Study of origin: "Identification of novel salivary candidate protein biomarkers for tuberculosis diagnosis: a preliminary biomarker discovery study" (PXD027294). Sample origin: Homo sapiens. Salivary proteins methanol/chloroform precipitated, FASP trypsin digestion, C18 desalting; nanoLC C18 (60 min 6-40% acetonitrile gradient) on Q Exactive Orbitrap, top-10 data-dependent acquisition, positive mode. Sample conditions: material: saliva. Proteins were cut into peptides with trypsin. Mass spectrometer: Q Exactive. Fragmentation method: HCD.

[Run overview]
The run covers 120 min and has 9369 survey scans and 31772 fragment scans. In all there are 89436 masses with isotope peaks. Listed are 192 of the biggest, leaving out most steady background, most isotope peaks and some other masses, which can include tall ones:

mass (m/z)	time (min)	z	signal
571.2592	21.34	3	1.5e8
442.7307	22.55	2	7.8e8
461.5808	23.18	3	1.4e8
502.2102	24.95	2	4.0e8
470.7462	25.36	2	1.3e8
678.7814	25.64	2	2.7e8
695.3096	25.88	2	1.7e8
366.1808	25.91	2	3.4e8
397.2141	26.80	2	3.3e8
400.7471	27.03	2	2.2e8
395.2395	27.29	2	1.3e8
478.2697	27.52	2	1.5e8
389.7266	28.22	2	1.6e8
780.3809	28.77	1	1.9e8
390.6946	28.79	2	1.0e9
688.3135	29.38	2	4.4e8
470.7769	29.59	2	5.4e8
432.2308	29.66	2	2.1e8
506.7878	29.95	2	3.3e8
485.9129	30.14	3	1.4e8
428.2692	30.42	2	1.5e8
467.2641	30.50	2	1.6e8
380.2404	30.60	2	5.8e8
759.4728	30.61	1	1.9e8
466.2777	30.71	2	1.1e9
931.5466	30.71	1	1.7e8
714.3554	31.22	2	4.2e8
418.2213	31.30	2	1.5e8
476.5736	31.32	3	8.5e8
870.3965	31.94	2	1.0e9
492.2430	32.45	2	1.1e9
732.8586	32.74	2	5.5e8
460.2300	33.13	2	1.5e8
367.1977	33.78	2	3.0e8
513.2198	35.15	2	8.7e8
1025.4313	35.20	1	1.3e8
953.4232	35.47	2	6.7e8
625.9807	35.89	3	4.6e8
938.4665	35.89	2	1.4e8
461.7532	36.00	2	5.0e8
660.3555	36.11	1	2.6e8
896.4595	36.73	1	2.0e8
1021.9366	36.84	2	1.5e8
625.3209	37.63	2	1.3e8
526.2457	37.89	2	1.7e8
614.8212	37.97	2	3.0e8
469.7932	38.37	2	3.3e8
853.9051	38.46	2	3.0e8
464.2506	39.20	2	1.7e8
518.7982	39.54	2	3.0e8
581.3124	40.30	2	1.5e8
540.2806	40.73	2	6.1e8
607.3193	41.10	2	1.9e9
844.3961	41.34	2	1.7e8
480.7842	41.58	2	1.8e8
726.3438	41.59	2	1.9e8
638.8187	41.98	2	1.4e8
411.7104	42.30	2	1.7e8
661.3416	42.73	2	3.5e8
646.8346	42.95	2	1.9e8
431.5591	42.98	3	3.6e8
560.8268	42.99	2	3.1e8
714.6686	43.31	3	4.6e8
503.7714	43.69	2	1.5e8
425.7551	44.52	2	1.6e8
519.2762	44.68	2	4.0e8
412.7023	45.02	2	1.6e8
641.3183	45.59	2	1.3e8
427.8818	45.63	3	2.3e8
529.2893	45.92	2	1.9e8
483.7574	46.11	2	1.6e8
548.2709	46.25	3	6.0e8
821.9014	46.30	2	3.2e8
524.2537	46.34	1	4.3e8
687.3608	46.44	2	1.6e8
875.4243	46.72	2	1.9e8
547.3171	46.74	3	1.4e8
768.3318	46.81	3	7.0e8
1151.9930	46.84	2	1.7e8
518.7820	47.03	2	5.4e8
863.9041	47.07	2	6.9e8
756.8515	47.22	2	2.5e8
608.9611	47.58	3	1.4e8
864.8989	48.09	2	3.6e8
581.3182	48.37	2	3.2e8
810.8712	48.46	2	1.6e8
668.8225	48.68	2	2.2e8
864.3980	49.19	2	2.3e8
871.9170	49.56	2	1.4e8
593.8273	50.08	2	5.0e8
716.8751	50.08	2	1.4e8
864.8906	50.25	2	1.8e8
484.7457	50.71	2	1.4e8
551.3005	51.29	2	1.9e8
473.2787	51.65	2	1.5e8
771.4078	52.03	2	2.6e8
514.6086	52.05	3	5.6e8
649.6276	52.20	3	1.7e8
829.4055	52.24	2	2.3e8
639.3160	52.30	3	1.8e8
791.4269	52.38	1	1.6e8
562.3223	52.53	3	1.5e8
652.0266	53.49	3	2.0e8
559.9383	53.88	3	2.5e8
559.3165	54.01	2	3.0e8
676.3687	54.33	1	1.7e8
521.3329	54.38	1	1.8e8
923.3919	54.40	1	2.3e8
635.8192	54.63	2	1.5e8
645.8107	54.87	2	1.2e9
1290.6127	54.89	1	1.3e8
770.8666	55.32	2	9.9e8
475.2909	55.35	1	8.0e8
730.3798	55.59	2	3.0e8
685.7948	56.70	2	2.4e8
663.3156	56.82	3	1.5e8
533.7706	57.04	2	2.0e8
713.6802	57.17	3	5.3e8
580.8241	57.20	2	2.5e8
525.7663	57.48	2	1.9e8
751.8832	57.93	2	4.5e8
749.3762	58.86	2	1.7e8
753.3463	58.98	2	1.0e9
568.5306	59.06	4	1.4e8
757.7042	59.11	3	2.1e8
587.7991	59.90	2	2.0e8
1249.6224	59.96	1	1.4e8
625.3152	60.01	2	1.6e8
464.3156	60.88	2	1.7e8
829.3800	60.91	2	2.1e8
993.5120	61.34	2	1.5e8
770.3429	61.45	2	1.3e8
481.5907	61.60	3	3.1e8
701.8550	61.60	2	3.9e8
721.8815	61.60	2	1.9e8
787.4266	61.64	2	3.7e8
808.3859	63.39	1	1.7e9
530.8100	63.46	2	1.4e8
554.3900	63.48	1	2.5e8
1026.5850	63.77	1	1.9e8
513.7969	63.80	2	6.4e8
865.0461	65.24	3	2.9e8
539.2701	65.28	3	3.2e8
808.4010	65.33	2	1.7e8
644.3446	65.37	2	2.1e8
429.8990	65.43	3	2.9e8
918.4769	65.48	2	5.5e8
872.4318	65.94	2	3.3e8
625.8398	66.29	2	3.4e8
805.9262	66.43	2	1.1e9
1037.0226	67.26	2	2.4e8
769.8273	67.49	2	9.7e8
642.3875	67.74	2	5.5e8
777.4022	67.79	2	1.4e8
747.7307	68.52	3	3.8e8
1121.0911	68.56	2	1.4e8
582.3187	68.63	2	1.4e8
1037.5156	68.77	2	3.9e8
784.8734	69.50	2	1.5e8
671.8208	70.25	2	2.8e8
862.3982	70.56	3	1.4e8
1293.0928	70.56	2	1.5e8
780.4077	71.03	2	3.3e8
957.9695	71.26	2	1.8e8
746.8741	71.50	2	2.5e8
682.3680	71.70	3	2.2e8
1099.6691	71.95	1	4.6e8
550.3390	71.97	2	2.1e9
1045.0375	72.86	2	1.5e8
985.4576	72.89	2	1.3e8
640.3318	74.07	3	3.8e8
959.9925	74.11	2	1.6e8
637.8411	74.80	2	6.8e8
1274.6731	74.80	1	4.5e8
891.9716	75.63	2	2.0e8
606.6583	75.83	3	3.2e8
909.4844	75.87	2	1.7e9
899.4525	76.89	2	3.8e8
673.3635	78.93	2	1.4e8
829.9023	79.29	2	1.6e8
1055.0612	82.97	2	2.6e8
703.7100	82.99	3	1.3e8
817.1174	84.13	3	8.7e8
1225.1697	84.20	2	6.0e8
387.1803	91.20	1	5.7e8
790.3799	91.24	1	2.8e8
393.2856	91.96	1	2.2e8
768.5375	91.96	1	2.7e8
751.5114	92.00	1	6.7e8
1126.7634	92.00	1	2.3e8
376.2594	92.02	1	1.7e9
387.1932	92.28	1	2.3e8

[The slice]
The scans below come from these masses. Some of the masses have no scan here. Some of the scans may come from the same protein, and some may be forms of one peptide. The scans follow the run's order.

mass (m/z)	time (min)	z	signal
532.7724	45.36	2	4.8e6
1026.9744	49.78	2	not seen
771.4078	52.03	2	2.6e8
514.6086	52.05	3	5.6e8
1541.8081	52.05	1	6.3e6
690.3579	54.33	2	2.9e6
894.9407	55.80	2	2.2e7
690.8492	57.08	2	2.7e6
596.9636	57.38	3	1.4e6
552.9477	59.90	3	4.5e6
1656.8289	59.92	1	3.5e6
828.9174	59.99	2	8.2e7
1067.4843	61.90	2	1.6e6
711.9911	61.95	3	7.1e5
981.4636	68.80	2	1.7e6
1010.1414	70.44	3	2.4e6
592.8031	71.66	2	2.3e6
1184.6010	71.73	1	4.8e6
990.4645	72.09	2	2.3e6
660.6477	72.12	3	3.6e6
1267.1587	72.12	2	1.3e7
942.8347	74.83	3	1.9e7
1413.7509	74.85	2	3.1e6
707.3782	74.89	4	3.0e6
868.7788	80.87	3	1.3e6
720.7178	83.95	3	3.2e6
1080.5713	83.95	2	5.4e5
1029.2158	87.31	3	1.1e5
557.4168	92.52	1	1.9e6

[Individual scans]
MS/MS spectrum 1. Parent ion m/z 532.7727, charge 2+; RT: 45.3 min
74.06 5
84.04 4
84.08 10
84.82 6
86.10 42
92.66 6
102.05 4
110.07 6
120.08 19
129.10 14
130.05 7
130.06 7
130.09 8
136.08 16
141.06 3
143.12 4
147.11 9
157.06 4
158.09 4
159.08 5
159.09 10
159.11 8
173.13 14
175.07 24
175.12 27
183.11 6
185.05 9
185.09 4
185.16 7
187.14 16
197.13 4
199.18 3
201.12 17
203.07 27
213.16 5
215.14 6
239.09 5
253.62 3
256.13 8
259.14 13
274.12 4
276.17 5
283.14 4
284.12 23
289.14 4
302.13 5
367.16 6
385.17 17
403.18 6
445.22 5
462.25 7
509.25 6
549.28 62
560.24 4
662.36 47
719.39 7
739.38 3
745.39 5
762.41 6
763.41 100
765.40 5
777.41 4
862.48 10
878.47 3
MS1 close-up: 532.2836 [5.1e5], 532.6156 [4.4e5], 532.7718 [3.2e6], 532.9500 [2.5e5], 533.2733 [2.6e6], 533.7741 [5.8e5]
Top hit: SDVDLMRTK (fair, 80%)
Source protein: IQ domain-containing protein E (IQCE, Q6IPM2), if the peptide is right
Ions assigned: immonium T = 74.06; immonium K-NH3 = 84.08; immonium L/I = 86.10; y1-H2O = 129.10; y1-NH3 = 130.09; y1 = 147.11; a2 = 175.07; b2-H2O = 185.05; b2 = 203.07; b3-H2O = 284.12; b3 = 302.13; y6 = 763.41; y7 = 862.48

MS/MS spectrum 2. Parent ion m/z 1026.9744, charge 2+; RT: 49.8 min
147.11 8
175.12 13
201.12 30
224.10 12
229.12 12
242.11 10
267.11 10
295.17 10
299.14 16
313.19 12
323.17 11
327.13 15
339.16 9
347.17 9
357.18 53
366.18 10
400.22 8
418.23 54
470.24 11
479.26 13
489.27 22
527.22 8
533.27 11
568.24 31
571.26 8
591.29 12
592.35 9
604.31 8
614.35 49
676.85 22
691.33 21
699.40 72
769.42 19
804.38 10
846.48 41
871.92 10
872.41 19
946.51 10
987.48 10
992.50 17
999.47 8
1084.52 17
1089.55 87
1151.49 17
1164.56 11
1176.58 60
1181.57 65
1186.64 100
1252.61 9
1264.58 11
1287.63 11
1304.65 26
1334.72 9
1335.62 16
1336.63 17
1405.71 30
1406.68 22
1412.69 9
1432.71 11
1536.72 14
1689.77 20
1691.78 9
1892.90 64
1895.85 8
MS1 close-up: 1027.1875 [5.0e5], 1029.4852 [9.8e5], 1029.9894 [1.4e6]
Top hit: C[+57.0215]DIQMTQSPSTLSASVGDR (firm, 99%)
Source protein: Immunoglobulin kappa variable 1-5 (IGKV1-5, P01602)
Ions assigned: y1 = 175.12; y3 = 347.17; internal-DIQ = 357.18; y5 = 533.27; y6 = 604.31; y7 = 691.33; y10 = 992.50; y11 = 1089.55; y12 = 1176.58; y13-NH3 = 1287.63; y13 = 1304.65; y14 = 1405.71; y15 = 1536.72; b16-NH3 = 1689.77; y18 = 1892.90

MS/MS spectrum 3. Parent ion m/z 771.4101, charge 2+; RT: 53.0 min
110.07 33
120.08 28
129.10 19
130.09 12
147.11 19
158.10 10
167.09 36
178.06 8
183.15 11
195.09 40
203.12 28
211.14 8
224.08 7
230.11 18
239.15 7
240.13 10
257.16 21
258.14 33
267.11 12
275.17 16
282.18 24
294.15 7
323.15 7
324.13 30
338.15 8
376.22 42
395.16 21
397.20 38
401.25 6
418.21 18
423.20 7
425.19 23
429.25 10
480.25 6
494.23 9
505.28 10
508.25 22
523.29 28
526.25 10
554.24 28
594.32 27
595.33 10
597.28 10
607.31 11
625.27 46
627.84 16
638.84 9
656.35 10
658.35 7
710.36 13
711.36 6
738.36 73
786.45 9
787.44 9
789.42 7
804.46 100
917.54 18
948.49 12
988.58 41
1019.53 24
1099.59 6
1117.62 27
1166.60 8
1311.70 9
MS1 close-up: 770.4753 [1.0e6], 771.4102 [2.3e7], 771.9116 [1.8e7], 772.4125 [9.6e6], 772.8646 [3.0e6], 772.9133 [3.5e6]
Top hit: MVGHEALPLAFTQK (firm, 99%)
Source protein: Immunoglobulin heavy constant alpha 1 (IGHA1, P01876) (or a close relative)
Ions assigned: immonium H = 110.07; immonium F = 120.08; y1-H2O = 129.10; y1-NH3 = 130.09; y1 = 147.11; internal-GH-CO = 167.09; internal-LP-CO = 183.15; internal-GH = 195.09; a2 = 203.12; internal-LP = 211.14; internal-TQ = 230.11; y2-H2O = 257.16; y2-NH3 = 258.14; internal-HE = 267.11; y2 = 275.17; internal-ALP = 282.18; internal-VGH = 294.15; internal-GHE = 324.13; internal-HEA = 338.15; y3 = 376.22; internal-GHEA = 395.16; a4 = 397.20; b8^2 = 418.21; internal-VGHE = 423.20; b4 = 425.19; internal-PLAF = 429.25; y4-H2O = 505.28; y4 = 523.29; b5 = 554.24; y5 = 594.32; a6 = 597.28; b6 = 625.27; y11^2 = 627.84; y12^2 = 656.35; internal-PLAFTQ = 658.35; a7 = 710.36; b7 = 738.36; y7-H2O = 786.45; y7 = 804.46; y8 = 917.54; b9 = 948.49; y9 = 988.58; b10 = 1019.53; y10 = 1117.62; b11 = 1166.60; y12 = 1311.70

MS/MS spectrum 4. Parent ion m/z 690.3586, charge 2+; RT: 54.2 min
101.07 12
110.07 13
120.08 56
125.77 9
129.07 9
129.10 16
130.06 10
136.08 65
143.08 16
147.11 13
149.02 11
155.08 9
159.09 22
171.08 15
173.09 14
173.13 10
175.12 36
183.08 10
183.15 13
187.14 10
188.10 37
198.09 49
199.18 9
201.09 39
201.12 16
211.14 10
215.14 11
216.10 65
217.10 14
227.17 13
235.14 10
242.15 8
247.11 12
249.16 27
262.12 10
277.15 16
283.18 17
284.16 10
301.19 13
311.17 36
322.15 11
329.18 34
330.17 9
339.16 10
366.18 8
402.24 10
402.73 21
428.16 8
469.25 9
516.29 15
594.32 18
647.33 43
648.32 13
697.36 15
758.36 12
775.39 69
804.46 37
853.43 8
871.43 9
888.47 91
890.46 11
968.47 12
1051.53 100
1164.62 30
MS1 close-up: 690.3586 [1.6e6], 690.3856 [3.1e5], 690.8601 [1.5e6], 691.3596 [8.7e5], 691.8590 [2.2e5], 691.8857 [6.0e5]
Top hit: NTLYLQMNNLR (firm, 99%)
Source protein: Probable non-functional immunoglobulin heavy variable 3-38 (IGHV3-38, A0A0C4DH36)
Ions assigned: immonium Q = 101.07; immonium Y = 136.08; y1 = 175.12; internal-TL-CO = 187.14; a2 = 188.10; b2-H2O = 198.09; internal-TL = 215.14; b2 = 216.10; internal-LQ = 242.15; internal-LY-CO = 249.16; internal-LY = 277.15; a3 = 301.19; b3-H2O = 311.17; b3 = 329.18; y3 = 402.24; y4 = 516.29; y5 = 647.33; y6-NH3 = 758.36; y6 = 775.39; y7 = 888.47; y8 = 1051.53; y9 = 1164.62

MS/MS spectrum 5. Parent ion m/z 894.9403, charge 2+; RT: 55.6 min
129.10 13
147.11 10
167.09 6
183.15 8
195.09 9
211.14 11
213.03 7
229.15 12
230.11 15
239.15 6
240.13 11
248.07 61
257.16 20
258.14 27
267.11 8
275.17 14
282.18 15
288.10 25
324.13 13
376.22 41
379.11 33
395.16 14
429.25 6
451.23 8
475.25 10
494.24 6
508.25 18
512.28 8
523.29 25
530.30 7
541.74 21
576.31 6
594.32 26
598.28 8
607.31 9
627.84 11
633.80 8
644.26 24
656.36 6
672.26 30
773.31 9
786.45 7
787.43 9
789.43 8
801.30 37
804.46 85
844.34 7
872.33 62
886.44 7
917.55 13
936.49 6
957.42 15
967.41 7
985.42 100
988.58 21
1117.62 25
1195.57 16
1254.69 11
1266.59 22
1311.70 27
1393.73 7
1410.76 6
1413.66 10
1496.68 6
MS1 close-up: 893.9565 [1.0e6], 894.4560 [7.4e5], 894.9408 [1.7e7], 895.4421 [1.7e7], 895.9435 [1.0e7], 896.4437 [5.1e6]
Against scan 3, this peptide measures about 247.06 Da heavier. Recurring here: that scan's y5, y7, y8, y9, y10, y11^2, y12 and y12^2. Moved by the same mass, divided by the ion's charge: that scan's b4 to 672.26 (b6 here), b5 to 801.30 (b7 here), b6 to 872.33 (b8 here), b7 to 985.42 (b9 here), b8^2 to 541.74 (b10^2 here).
Top hit: SC[+57.0215]MVGHEALPLAFTQK (firm, 99%)
Source protein: Immunoglobulin heavy constant alpha 1 (IGHA1, P01876) (or a close relative)
Ions assigned: y1-H2O = 129.10; y1 = 147.11; internal-GH-CO = 167.09; internal-LP-CO = 183.15; internal-GH = 195.09; internal-LP = 211.14; internal-TQ = 230.11; b2 = 248.07; y2-H2O = 257.16; y2-NH3 = 258.14; internal-HE = 267.11; y2 = 275.17; internal-ALP = 282.18; internal-GHE = 324.13; y3 = 376.22; b3 = 379.11; internal-GHEA = 395.16; internal-PLAF = 429.25; internal-HEAL = 451.23; y4 = 523.29; internal-PLAFT = 530.30; b10^2 = 541.74; y5 = 594.32; b11^2 = 598.28; y11^2 = 627.84; b12^2 = 633.80; a6 = 644.26; y12^2 = 656.36; b6 = 672.26; a7 = 773.31; y7-H2O = 786.45; y7-NH3 = 787.43; b7 = 801.30; y7 = 804.46; a8 = 844.34; b8 = 872.33; y8 = 917.55; b9-H2O = 967.41; b9 = 985.42; y9 = 988.58; y10 = 1117.62; y11 = 1254.69; b12 = 1266.59; y12 = 1311.70; y13-NH3 = 1393.73; y13 = 1410.76; b13 = 1413.66; b14-H2O = 1496.68

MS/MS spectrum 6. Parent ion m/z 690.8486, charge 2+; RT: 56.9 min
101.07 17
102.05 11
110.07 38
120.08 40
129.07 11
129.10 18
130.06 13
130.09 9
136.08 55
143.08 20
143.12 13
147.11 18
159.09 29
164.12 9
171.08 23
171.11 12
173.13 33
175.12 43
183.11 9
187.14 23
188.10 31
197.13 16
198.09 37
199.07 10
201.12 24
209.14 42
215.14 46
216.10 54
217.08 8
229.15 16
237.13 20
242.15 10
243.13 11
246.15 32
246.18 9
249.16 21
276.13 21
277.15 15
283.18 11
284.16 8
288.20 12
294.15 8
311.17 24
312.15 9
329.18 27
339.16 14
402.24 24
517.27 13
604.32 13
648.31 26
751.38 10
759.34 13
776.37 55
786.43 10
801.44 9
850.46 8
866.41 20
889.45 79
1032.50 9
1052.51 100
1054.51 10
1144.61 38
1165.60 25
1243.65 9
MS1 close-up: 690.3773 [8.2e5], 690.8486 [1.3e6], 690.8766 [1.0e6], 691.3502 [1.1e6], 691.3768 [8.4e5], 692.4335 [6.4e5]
Compared with scan 4, the neutral mass is about 0.98 Da heavier. Shared peaks include that scan's b2, b3, y1 and y3. Shifted by that mass: that scan's y4 to 517.27, y5 to 648.31, y6 to 776.37, y7 to 889.45, y8 to 1052.51.
Top hit: NTLYLQMN[+0.9840]NLR (firm, 98%)
Source protein: Probable non-functional immunoglobulin heavy variable 3-38 (IGHV3-38, A0A0C4DH36)
Ions assigned: immonium Q = 101.07; immonium Y = 136.08; y1 = 175.12; internal-TL-CO = 187.14; a2 = 188.10; internal-TL-H2O = 197.13; b2-H2O = 198.09; b2-NH3 = 199.07; internal-TL = 215.14; b2 = 216.10; internal-LQ = 242.15; internal-LY-CO = 249.16; internal-LY = 277.15; y2 = 288.20; b3-H2O = 311.17; b3-NH3 = 312.15; b3 = 329.18; y3 = 402.24; y4 = 517.27; y5 = 648.31; y6-NH3 = 759.34; y6 = 776.37; y7 = 889.45; y8 = 1052.51; y9 = 1165.60

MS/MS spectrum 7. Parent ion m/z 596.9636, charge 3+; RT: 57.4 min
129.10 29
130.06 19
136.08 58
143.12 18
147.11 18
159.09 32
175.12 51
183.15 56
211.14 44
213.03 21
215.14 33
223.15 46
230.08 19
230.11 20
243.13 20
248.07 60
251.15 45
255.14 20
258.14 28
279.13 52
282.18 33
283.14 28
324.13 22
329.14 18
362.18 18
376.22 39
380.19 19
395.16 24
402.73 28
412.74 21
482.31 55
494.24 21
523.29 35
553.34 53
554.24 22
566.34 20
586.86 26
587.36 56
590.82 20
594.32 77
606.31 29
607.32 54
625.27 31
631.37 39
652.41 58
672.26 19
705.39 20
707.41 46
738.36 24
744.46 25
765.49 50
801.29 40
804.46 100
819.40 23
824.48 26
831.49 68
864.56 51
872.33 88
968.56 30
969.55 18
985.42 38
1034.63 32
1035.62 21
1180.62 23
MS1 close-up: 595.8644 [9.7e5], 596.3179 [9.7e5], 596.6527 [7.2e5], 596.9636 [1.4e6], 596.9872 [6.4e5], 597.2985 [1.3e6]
The same neutral mass as scan 5, at another charge, but 2 min later. Recurring here: scan 5's b7, b8, b9, y1, y3, y4, y5 and y7.
Top hit: SC[+57.0215]MVGHEALPLAFTQK (firm, 99%)
Source protein: Immunoglobulin heavy constant alpha 1 (IGHA1, P01876) (or a close relative)
Ions assigned: y1-H2O = 129.10; y1 = 147.11; b2 = 248.07; y2-NH3 = 258.14; internal-ALP = 282.18; internal-GHE = 324.13; y3 = 376.22; internal-GHEA = 395.16; y7^2 = 402.73; y4 = 523.29; y5 = 594.32; b6 = 672.26; y6 = 707.41; b7 = 801.29; y7 = 804.46; b8 = 872.33; b9 = 985.42

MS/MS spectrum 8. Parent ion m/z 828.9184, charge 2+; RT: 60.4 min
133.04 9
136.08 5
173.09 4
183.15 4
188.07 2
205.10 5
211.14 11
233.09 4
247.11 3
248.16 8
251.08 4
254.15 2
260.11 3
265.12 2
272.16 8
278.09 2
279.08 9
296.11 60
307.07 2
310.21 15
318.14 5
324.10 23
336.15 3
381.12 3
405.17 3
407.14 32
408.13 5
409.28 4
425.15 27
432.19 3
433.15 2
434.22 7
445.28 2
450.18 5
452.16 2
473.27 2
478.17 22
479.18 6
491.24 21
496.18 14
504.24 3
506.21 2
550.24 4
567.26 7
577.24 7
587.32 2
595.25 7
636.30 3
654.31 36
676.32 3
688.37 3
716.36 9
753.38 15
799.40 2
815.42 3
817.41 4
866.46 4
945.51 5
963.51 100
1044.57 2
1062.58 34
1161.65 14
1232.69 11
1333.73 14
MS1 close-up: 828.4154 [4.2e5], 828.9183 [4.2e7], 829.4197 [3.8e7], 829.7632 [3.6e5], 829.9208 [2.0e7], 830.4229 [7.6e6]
Top hit: C[+57.0215]YTAVVPLVYGGETK (firm, 99%)
Source protein: Immunoglobulin J chain (JCHAIN, P01591)
Ions assigned: a1 = 133.04; immonium Y = 136.08; internal-TA = 173.09; internal-PL-CO = 183.15; internal-PL = 211.14; internal-YT-H2O = 247.11; y2 = 248.16; internal-TAV-H2O = 254.15; internal-YT = 265.12; internal-TAV = 272.16; a2 = 296.11; internal-VPL = 310.21; internal-YTA-H2O = 318.14; b2 = 324.10; internal-YTA = 336.15; b3-H2O = 407.14; internal-VVPL = 409.28; b3 = 425.15; y4 = 434.22; internal-PLVY = 473.27; b4-H2O = 478.17; y5 = 491.24; b4 = 496.18; a5 = 567.26; b5-H2O = 577.24; b5 = 595.25; y6-H2O = 636.30; y6 = 654.31; b6-H2O = 676.32; y7 = 753.38; y8 = 866.46; y9-H2O = 945.51; y9 = 963.51; y10-H2O = 1044.57; y10 = 1062.58; y11 = 1161.65; y12 = 1232.69; y13 = 1333.73

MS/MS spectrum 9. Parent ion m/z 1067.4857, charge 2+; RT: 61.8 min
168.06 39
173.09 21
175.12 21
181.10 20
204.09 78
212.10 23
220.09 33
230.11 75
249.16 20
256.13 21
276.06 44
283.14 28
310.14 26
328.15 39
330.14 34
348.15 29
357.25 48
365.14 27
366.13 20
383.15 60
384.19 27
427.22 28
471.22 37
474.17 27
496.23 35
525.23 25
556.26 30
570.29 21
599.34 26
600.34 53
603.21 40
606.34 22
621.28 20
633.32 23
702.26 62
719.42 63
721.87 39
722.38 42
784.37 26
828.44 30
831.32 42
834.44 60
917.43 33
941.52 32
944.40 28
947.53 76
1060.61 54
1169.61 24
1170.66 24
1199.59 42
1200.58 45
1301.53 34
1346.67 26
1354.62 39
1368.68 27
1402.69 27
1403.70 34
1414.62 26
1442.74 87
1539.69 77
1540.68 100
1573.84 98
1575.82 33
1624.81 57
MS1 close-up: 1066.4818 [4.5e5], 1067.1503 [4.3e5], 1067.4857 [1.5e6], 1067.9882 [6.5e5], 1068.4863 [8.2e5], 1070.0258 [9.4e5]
Top hit: C[+57.0215]DPTEVELDNQIVTATQSN (good, 90%)
Source protein: Immunoglobulin J chain (JCHAIN, P01591)
Ions assigned: y2 = 220.09; b2 = 276.06; y3-H2O = 330.14; y3 = 348.15; b4 = 474.17; b5 = 603.21; y6 = 621.28; b7 = 831.32; b8 = 944.40; b11 = 1301.53; b12 = 1414.62

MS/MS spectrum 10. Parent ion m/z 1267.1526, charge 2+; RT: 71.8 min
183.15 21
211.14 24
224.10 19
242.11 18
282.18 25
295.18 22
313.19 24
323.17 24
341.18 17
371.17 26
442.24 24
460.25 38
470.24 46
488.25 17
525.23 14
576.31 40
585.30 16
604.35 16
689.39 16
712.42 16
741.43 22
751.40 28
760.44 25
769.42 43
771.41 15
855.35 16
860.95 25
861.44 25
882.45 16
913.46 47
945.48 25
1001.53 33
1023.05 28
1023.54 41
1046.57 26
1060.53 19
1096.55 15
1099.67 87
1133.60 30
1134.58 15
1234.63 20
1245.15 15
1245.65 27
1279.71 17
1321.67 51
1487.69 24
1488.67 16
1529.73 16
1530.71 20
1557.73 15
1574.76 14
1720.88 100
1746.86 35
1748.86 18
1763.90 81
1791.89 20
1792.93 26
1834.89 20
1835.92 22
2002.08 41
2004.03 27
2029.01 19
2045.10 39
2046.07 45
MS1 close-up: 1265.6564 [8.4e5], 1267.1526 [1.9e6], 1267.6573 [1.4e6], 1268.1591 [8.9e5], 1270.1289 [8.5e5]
Top hit: PSVFPLAPC[+57.0215]SRSTSGGTAALGC[+57.0215]LVK (fair, 75%)
Source protein: Immunoglobulin heavy constant gamma 3 (IGHG3, P01860), if the peptide is right
Ions assigned: y5 = 576.31; y6 = 689.39; y7 = 760.44; y11 = 1046.57; y12 = 1133.60; y13 = 1234.63; y14 = 1321.67; b14 = 1487.69

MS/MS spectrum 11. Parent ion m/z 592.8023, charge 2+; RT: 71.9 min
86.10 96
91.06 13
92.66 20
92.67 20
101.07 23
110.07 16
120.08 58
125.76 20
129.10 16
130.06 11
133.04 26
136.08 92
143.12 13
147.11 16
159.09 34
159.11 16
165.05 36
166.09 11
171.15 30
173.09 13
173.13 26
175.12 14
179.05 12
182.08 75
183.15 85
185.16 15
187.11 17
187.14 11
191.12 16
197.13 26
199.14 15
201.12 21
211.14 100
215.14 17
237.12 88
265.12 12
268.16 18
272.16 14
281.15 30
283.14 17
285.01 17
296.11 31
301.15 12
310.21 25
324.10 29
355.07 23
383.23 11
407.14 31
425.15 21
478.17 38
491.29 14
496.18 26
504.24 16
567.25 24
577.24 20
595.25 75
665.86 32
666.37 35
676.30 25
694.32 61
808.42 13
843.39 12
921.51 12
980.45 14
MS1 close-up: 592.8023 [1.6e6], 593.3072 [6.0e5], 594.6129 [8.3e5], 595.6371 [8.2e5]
Relative to scan 8, this peptide measures about 472.23 Da lighter. Recurring here: that scan's b2, b3, b4 and b5. Moved by the same mass: scan 8's y6 to 182.08 (y1 here), y7 to 281.15 (y2 here), y9 to 491.29 (y4 here).
Top hit: C[+57.0215]YTAVVPLVY (firm, 99%)
Source protein: Immunoglobulin J chain (JCHAIN, P01591)
Ions assigned: immonium L/I = 86.10; a1 = 133.04; immonium Y = 136.08; y1 = 182.08; internal-TAV = 272.16; y2 = 281.15; a2 = 296.11; internal-VPL = 310.21; b2 = 324.10; b3-H2O = 407.14; b3 = 425.15; b4-H2O = 478.17; y4 = 491.29; b4 = 496.18; a5 = 567.25; b5-H2O = 577.24; b5 = 595.25; b6-H2O = 676.30; b6 = 694.32

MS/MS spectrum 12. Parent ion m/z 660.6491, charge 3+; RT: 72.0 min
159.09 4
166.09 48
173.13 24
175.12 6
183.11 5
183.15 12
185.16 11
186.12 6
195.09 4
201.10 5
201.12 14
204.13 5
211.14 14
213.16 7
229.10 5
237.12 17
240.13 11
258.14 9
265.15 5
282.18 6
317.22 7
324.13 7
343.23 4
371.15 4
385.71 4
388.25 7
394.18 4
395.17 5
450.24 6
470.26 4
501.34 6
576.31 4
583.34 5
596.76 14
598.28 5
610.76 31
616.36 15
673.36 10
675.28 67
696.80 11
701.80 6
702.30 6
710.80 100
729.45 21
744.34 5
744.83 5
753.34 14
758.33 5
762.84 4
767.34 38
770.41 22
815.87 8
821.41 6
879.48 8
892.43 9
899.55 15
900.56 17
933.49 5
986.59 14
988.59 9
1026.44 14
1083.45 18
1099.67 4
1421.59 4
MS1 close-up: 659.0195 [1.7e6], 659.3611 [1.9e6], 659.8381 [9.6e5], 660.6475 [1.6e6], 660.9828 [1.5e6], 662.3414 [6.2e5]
Top hit: KGDTFSC[+57.0215]MVGHEALPLAF (firm, 99%)
Source protein: Immunoglobulin heavy constant alpha 1 (IGHA1, P01876)
Ions assigned: y1 = 166.09; internal-LP-CO = 183.15; b2 = 186.12; internal-GH = 195.09; internal-LP = 211.14; y2 = 237.12; internal-ALP = 282.18; internal-GHE = 324.13; internal-GHEA = 395.17; b11^2 = 610.76; b12^2 = 675.28; b13-H2O^2 = 701.80; b13-H2O^2 isotope = 702.30; b13^2 = 710.80; b14-H2O^2 = 758.33; b14^2 = 767.34; b15^2 = 815.87; b9 = 1026.44; b10 = 1083.45

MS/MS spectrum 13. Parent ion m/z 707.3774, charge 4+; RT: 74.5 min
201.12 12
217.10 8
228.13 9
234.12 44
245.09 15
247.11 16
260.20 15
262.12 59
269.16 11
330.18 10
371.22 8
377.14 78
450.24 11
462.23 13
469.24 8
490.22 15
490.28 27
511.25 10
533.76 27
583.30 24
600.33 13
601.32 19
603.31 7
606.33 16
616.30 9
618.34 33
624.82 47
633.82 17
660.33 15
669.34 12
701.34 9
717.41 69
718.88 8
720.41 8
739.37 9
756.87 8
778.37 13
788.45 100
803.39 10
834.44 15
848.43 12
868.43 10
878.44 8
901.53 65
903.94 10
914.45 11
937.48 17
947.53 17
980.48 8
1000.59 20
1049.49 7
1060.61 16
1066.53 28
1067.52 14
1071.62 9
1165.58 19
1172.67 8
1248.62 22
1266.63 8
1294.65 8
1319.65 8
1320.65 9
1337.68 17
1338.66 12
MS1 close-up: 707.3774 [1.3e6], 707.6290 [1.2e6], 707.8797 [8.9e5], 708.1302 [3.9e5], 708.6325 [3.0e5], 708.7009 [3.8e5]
Top hit: NFDIPK[+43.0058]SVRPNDEVTAVLAVQTELK (good, 85%)
Source protein: Prolactin-inducible protein (PIP, P12273)
Ions assigned: internal-VT = 201.12; internal-VQ = 228.13; a2 = 234.12; b2-NH3 = 245.09; y2 = 260.20; b2 = 262.12; internal-PK[+43.0058] = 269.16; y3-H2O = 371.22; b3 = 377.14; a4 = 462.23; b4 = 490.22; y4 = 490.28; y5-H2O = 600.33; y5-NH3 = 601.32; y5 = 618.34; y6 = 717.41; b13^2 = 778.37; y7 = 788.45; b15^2 = 878.44; y8 = 901.53; y9 = 1000.59; y10 = 1071.62; y11 = 1172.67; b11-NH3 = 1294.65

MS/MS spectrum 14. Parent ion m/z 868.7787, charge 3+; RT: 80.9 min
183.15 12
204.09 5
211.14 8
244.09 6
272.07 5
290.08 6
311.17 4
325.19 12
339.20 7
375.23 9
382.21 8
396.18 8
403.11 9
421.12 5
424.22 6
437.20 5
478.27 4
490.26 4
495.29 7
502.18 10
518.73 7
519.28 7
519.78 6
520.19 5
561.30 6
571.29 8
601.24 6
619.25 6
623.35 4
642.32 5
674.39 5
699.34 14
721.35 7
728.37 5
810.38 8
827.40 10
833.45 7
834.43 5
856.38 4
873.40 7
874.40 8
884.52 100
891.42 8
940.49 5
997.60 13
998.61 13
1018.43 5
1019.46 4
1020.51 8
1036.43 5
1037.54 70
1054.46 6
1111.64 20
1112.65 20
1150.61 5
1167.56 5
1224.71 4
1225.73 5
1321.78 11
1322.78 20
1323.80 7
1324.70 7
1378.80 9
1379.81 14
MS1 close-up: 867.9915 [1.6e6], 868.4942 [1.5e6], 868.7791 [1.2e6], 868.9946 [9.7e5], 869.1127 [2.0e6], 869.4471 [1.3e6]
Top hit: EC[+57.0215]MVVK[+43.0058]TYLISSIPLQGAFNYK (good, 90%)
Source protein: Prolactin-inducible protein (PIP, P12273)
Ions assigned: b2-H2O = 272.07; b2 = 290.08; internal-PLQ = 339.20; b3-H2O = 403.11; b3 = 421.12; y3 = 424.22; b7-H2O^2 = 437.20; b4-H2O = 502.18; b8-H2O^2 = 518.73; b4 = 520.19; y4 = 571.29; b5-H2O = 601.24; b5 = 619.25; y5 = 642.32; y6 = 699.34; y7-NH3 = 810.38; y7 = 827.40; b7-H2O = 873.40; b7 = 891.42; y8 = 940.49; y9-NH3 = 1020.51; y9 = 1037.54; b8 = 1054.46; y10 = 1150.61; b9 = 1167.56; y12 = 1324.70

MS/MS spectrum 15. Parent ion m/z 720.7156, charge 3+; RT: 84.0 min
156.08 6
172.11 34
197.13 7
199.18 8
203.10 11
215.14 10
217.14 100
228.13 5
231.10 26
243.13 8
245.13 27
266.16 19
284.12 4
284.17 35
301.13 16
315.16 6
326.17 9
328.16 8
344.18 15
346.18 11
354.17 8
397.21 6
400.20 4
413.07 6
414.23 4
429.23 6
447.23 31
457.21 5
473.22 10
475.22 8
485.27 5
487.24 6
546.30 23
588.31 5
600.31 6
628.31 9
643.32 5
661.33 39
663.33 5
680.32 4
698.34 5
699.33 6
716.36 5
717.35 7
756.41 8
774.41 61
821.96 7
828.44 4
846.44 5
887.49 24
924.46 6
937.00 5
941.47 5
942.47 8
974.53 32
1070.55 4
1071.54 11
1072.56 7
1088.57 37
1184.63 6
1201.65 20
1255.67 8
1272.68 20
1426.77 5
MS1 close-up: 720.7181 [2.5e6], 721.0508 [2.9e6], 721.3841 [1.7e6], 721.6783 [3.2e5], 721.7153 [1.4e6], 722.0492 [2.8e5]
Top hit: MLTELEK[+43.0058]ALNSIIDVYHK (good, 90%)
Source protein: Protein S100-A8 (S100A8, P05109)
Ions assigned: internal-LT-H2O = 197.13; internal-TE-CO = 203.10; internal-LT = 215.14; a2 = 217.14; internal-LN = 228.13; internal-TE = 231.10; internal-EL = 243.13; b2 = 245.13; y2-H2O = 266.16; y2 = 284.17; internal-YH = 301.13; internal-LNS = 315.16; internal-LTE-H2O = 326.17; b3-H2O = 328.16; internal-LTE = 344.18; b3 = 346.18; internal-VYH = 400.20; internal-LEK[+43.0058] = 414.23; y3-H2O = 429.23; y3 = 447.23; b4-H2O = 457.21; internal-TELE = 473.22; b4 = 475.22; internal-LEK[+43.0058]A = 485.27; y4 = 546.30; b5 = 588.31; y5-H2O = 643.32; y5 = 661.33; b6-H2O = 699.33; b6 = 717.35; y6-H2O = 756.41; y6 = 774.41; y7 = 887.49; b8-H2O = 941.47; b8-NH3 = 942.47; y8 = 974.53; y9-H2O = 1070.55; y9-NH3 = 1071.54; b9 = 1072.56; y9 = 1088.57; y10-NH3 = 1184.63; y10 = 1201.65; y11-NH3 = 1255.67; y11 = 1272.68; y12-NH3 = 1426.77

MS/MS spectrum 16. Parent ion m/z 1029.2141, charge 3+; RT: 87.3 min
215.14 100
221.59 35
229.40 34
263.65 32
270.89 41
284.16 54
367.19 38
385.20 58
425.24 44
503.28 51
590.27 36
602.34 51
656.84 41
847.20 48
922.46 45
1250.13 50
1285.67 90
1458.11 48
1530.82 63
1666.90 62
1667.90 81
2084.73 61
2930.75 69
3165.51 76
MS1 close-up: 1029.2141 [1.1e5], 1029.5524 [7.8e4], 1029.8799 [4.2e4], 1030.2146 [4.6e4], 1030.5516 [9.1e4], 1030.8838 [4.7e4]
Top hit: none found

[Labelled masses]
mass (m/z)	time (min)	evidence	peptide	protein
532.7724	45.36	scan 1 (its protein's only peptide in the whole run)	SDVDLMRTK (uncertain)	IQCE, if the peptide is right (rests on one peptide)
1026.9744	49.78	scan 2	C[+57.0215]DIQMTQSPSTLSASVGDR	IGKV1-5
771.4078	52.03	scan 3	MVGHEALPLAFTQK	IGHA1 (or a close relative)
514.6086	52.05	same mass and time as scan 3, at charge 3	MVGHEALPLAFTQK	IGHA1 (or a close relative)
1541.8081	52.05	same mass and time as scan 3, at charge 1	MVGHEALPLAFTQK	IGHA1 (or a close relative)
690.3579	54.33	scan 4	NTLYLQMNNLR	IGHV3-38
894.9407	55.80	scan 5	SC[+57.0215]MVGHEALPLAFTQK	IGHA1 (or a close relative)
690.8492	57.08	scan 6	NTLYLQMN[+0.9840]NLR	IGHV3-38
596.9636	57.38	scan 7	SC[+57.0215]MVGHEALPLAFTQK	IGHA1 (or a close relative)
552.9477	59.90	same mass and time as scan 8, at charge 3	C[+57.0215]YTAVVPLVYGGETK	JCHAIN
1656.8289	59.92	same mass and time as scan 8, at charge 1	C[+57.0215]YTAVVPLVYGGETK	JCHAIN
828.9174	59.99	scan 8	C[+57.0215]YTAVVPLVYGGETK	JCHAIN
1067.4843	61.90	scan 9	C[+57.0215]DPTEVELDNQIVTATQSN	JCHAIN
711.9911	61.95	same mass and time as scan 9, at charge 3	C[+57.0215]DPTEVELDNQIVTATQSN	JCHAIN
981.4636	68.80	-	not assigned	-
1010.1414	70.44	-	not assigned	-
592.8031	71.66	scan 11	C[+57.0215]YTAVVPLVY	JCHAIN
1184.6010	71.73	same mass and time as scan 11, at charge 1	C[+57.0215]YTAVVPLVY	JCHAIN
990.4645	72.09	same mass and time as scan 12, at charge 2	KGDTFSC[+57.0215]MVGHEALPLAF	IGHA1
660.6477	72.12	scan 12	KGDTFSC[+57.0215]MVGHEALPLAF	IGHA1
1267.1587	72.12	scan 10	PSVFPLAPC[+57.0215]SRSTSGGTAALGC[+57.0215]LVK (uncertain)	IGHG3, if the peptide is right
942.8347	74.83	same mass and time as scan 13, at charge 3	NFDIPK[+43.0058]SVRPNDEVTAVLAVQTELK	PIP
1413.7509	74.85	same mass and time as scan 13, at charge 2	NFDIPK[+43.0058]SVRPNDEVTAVLAVQTELK	PIP
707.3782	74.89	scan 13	NFDIPK[+43.0058]SVRPNDEVTAVLAVQTELK	PIP
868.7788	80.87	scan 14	EC[+57.0215]MVVK[+43.0058]TYLISSIPLQGAFNYK	PIP
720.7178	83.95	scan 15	MLTELEK[+43.0058]ALNSIIDVYHK	S100A8
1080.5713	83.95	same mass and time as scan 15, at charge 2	MLTELEK[+43.0058]ALNSIIDVYHK	S100A8
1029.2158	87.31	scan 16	not assigned	-
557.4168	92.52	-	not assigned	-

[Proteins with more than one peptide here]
- Scans 3, 5, 7 and 12: 3 peptides of Immunoglobulin heavy constant alpha 1 (IGHA1, P01876). These scans cover residues 307-327 of its 398 residues. 2 of the peptides could also come from a close relative.
- Scans 8, 9 and 11: 3 peptides of Immunoglobulin J chain (JCHAIN, P01591). These scans cover residues 94-112 and 131-145 of its 159 residues.
- Scans 13 and 14: 2 peptides of Prolactin-inducible protein (PIP, P12273). These scans cover residues 39-85 of its 146 residues.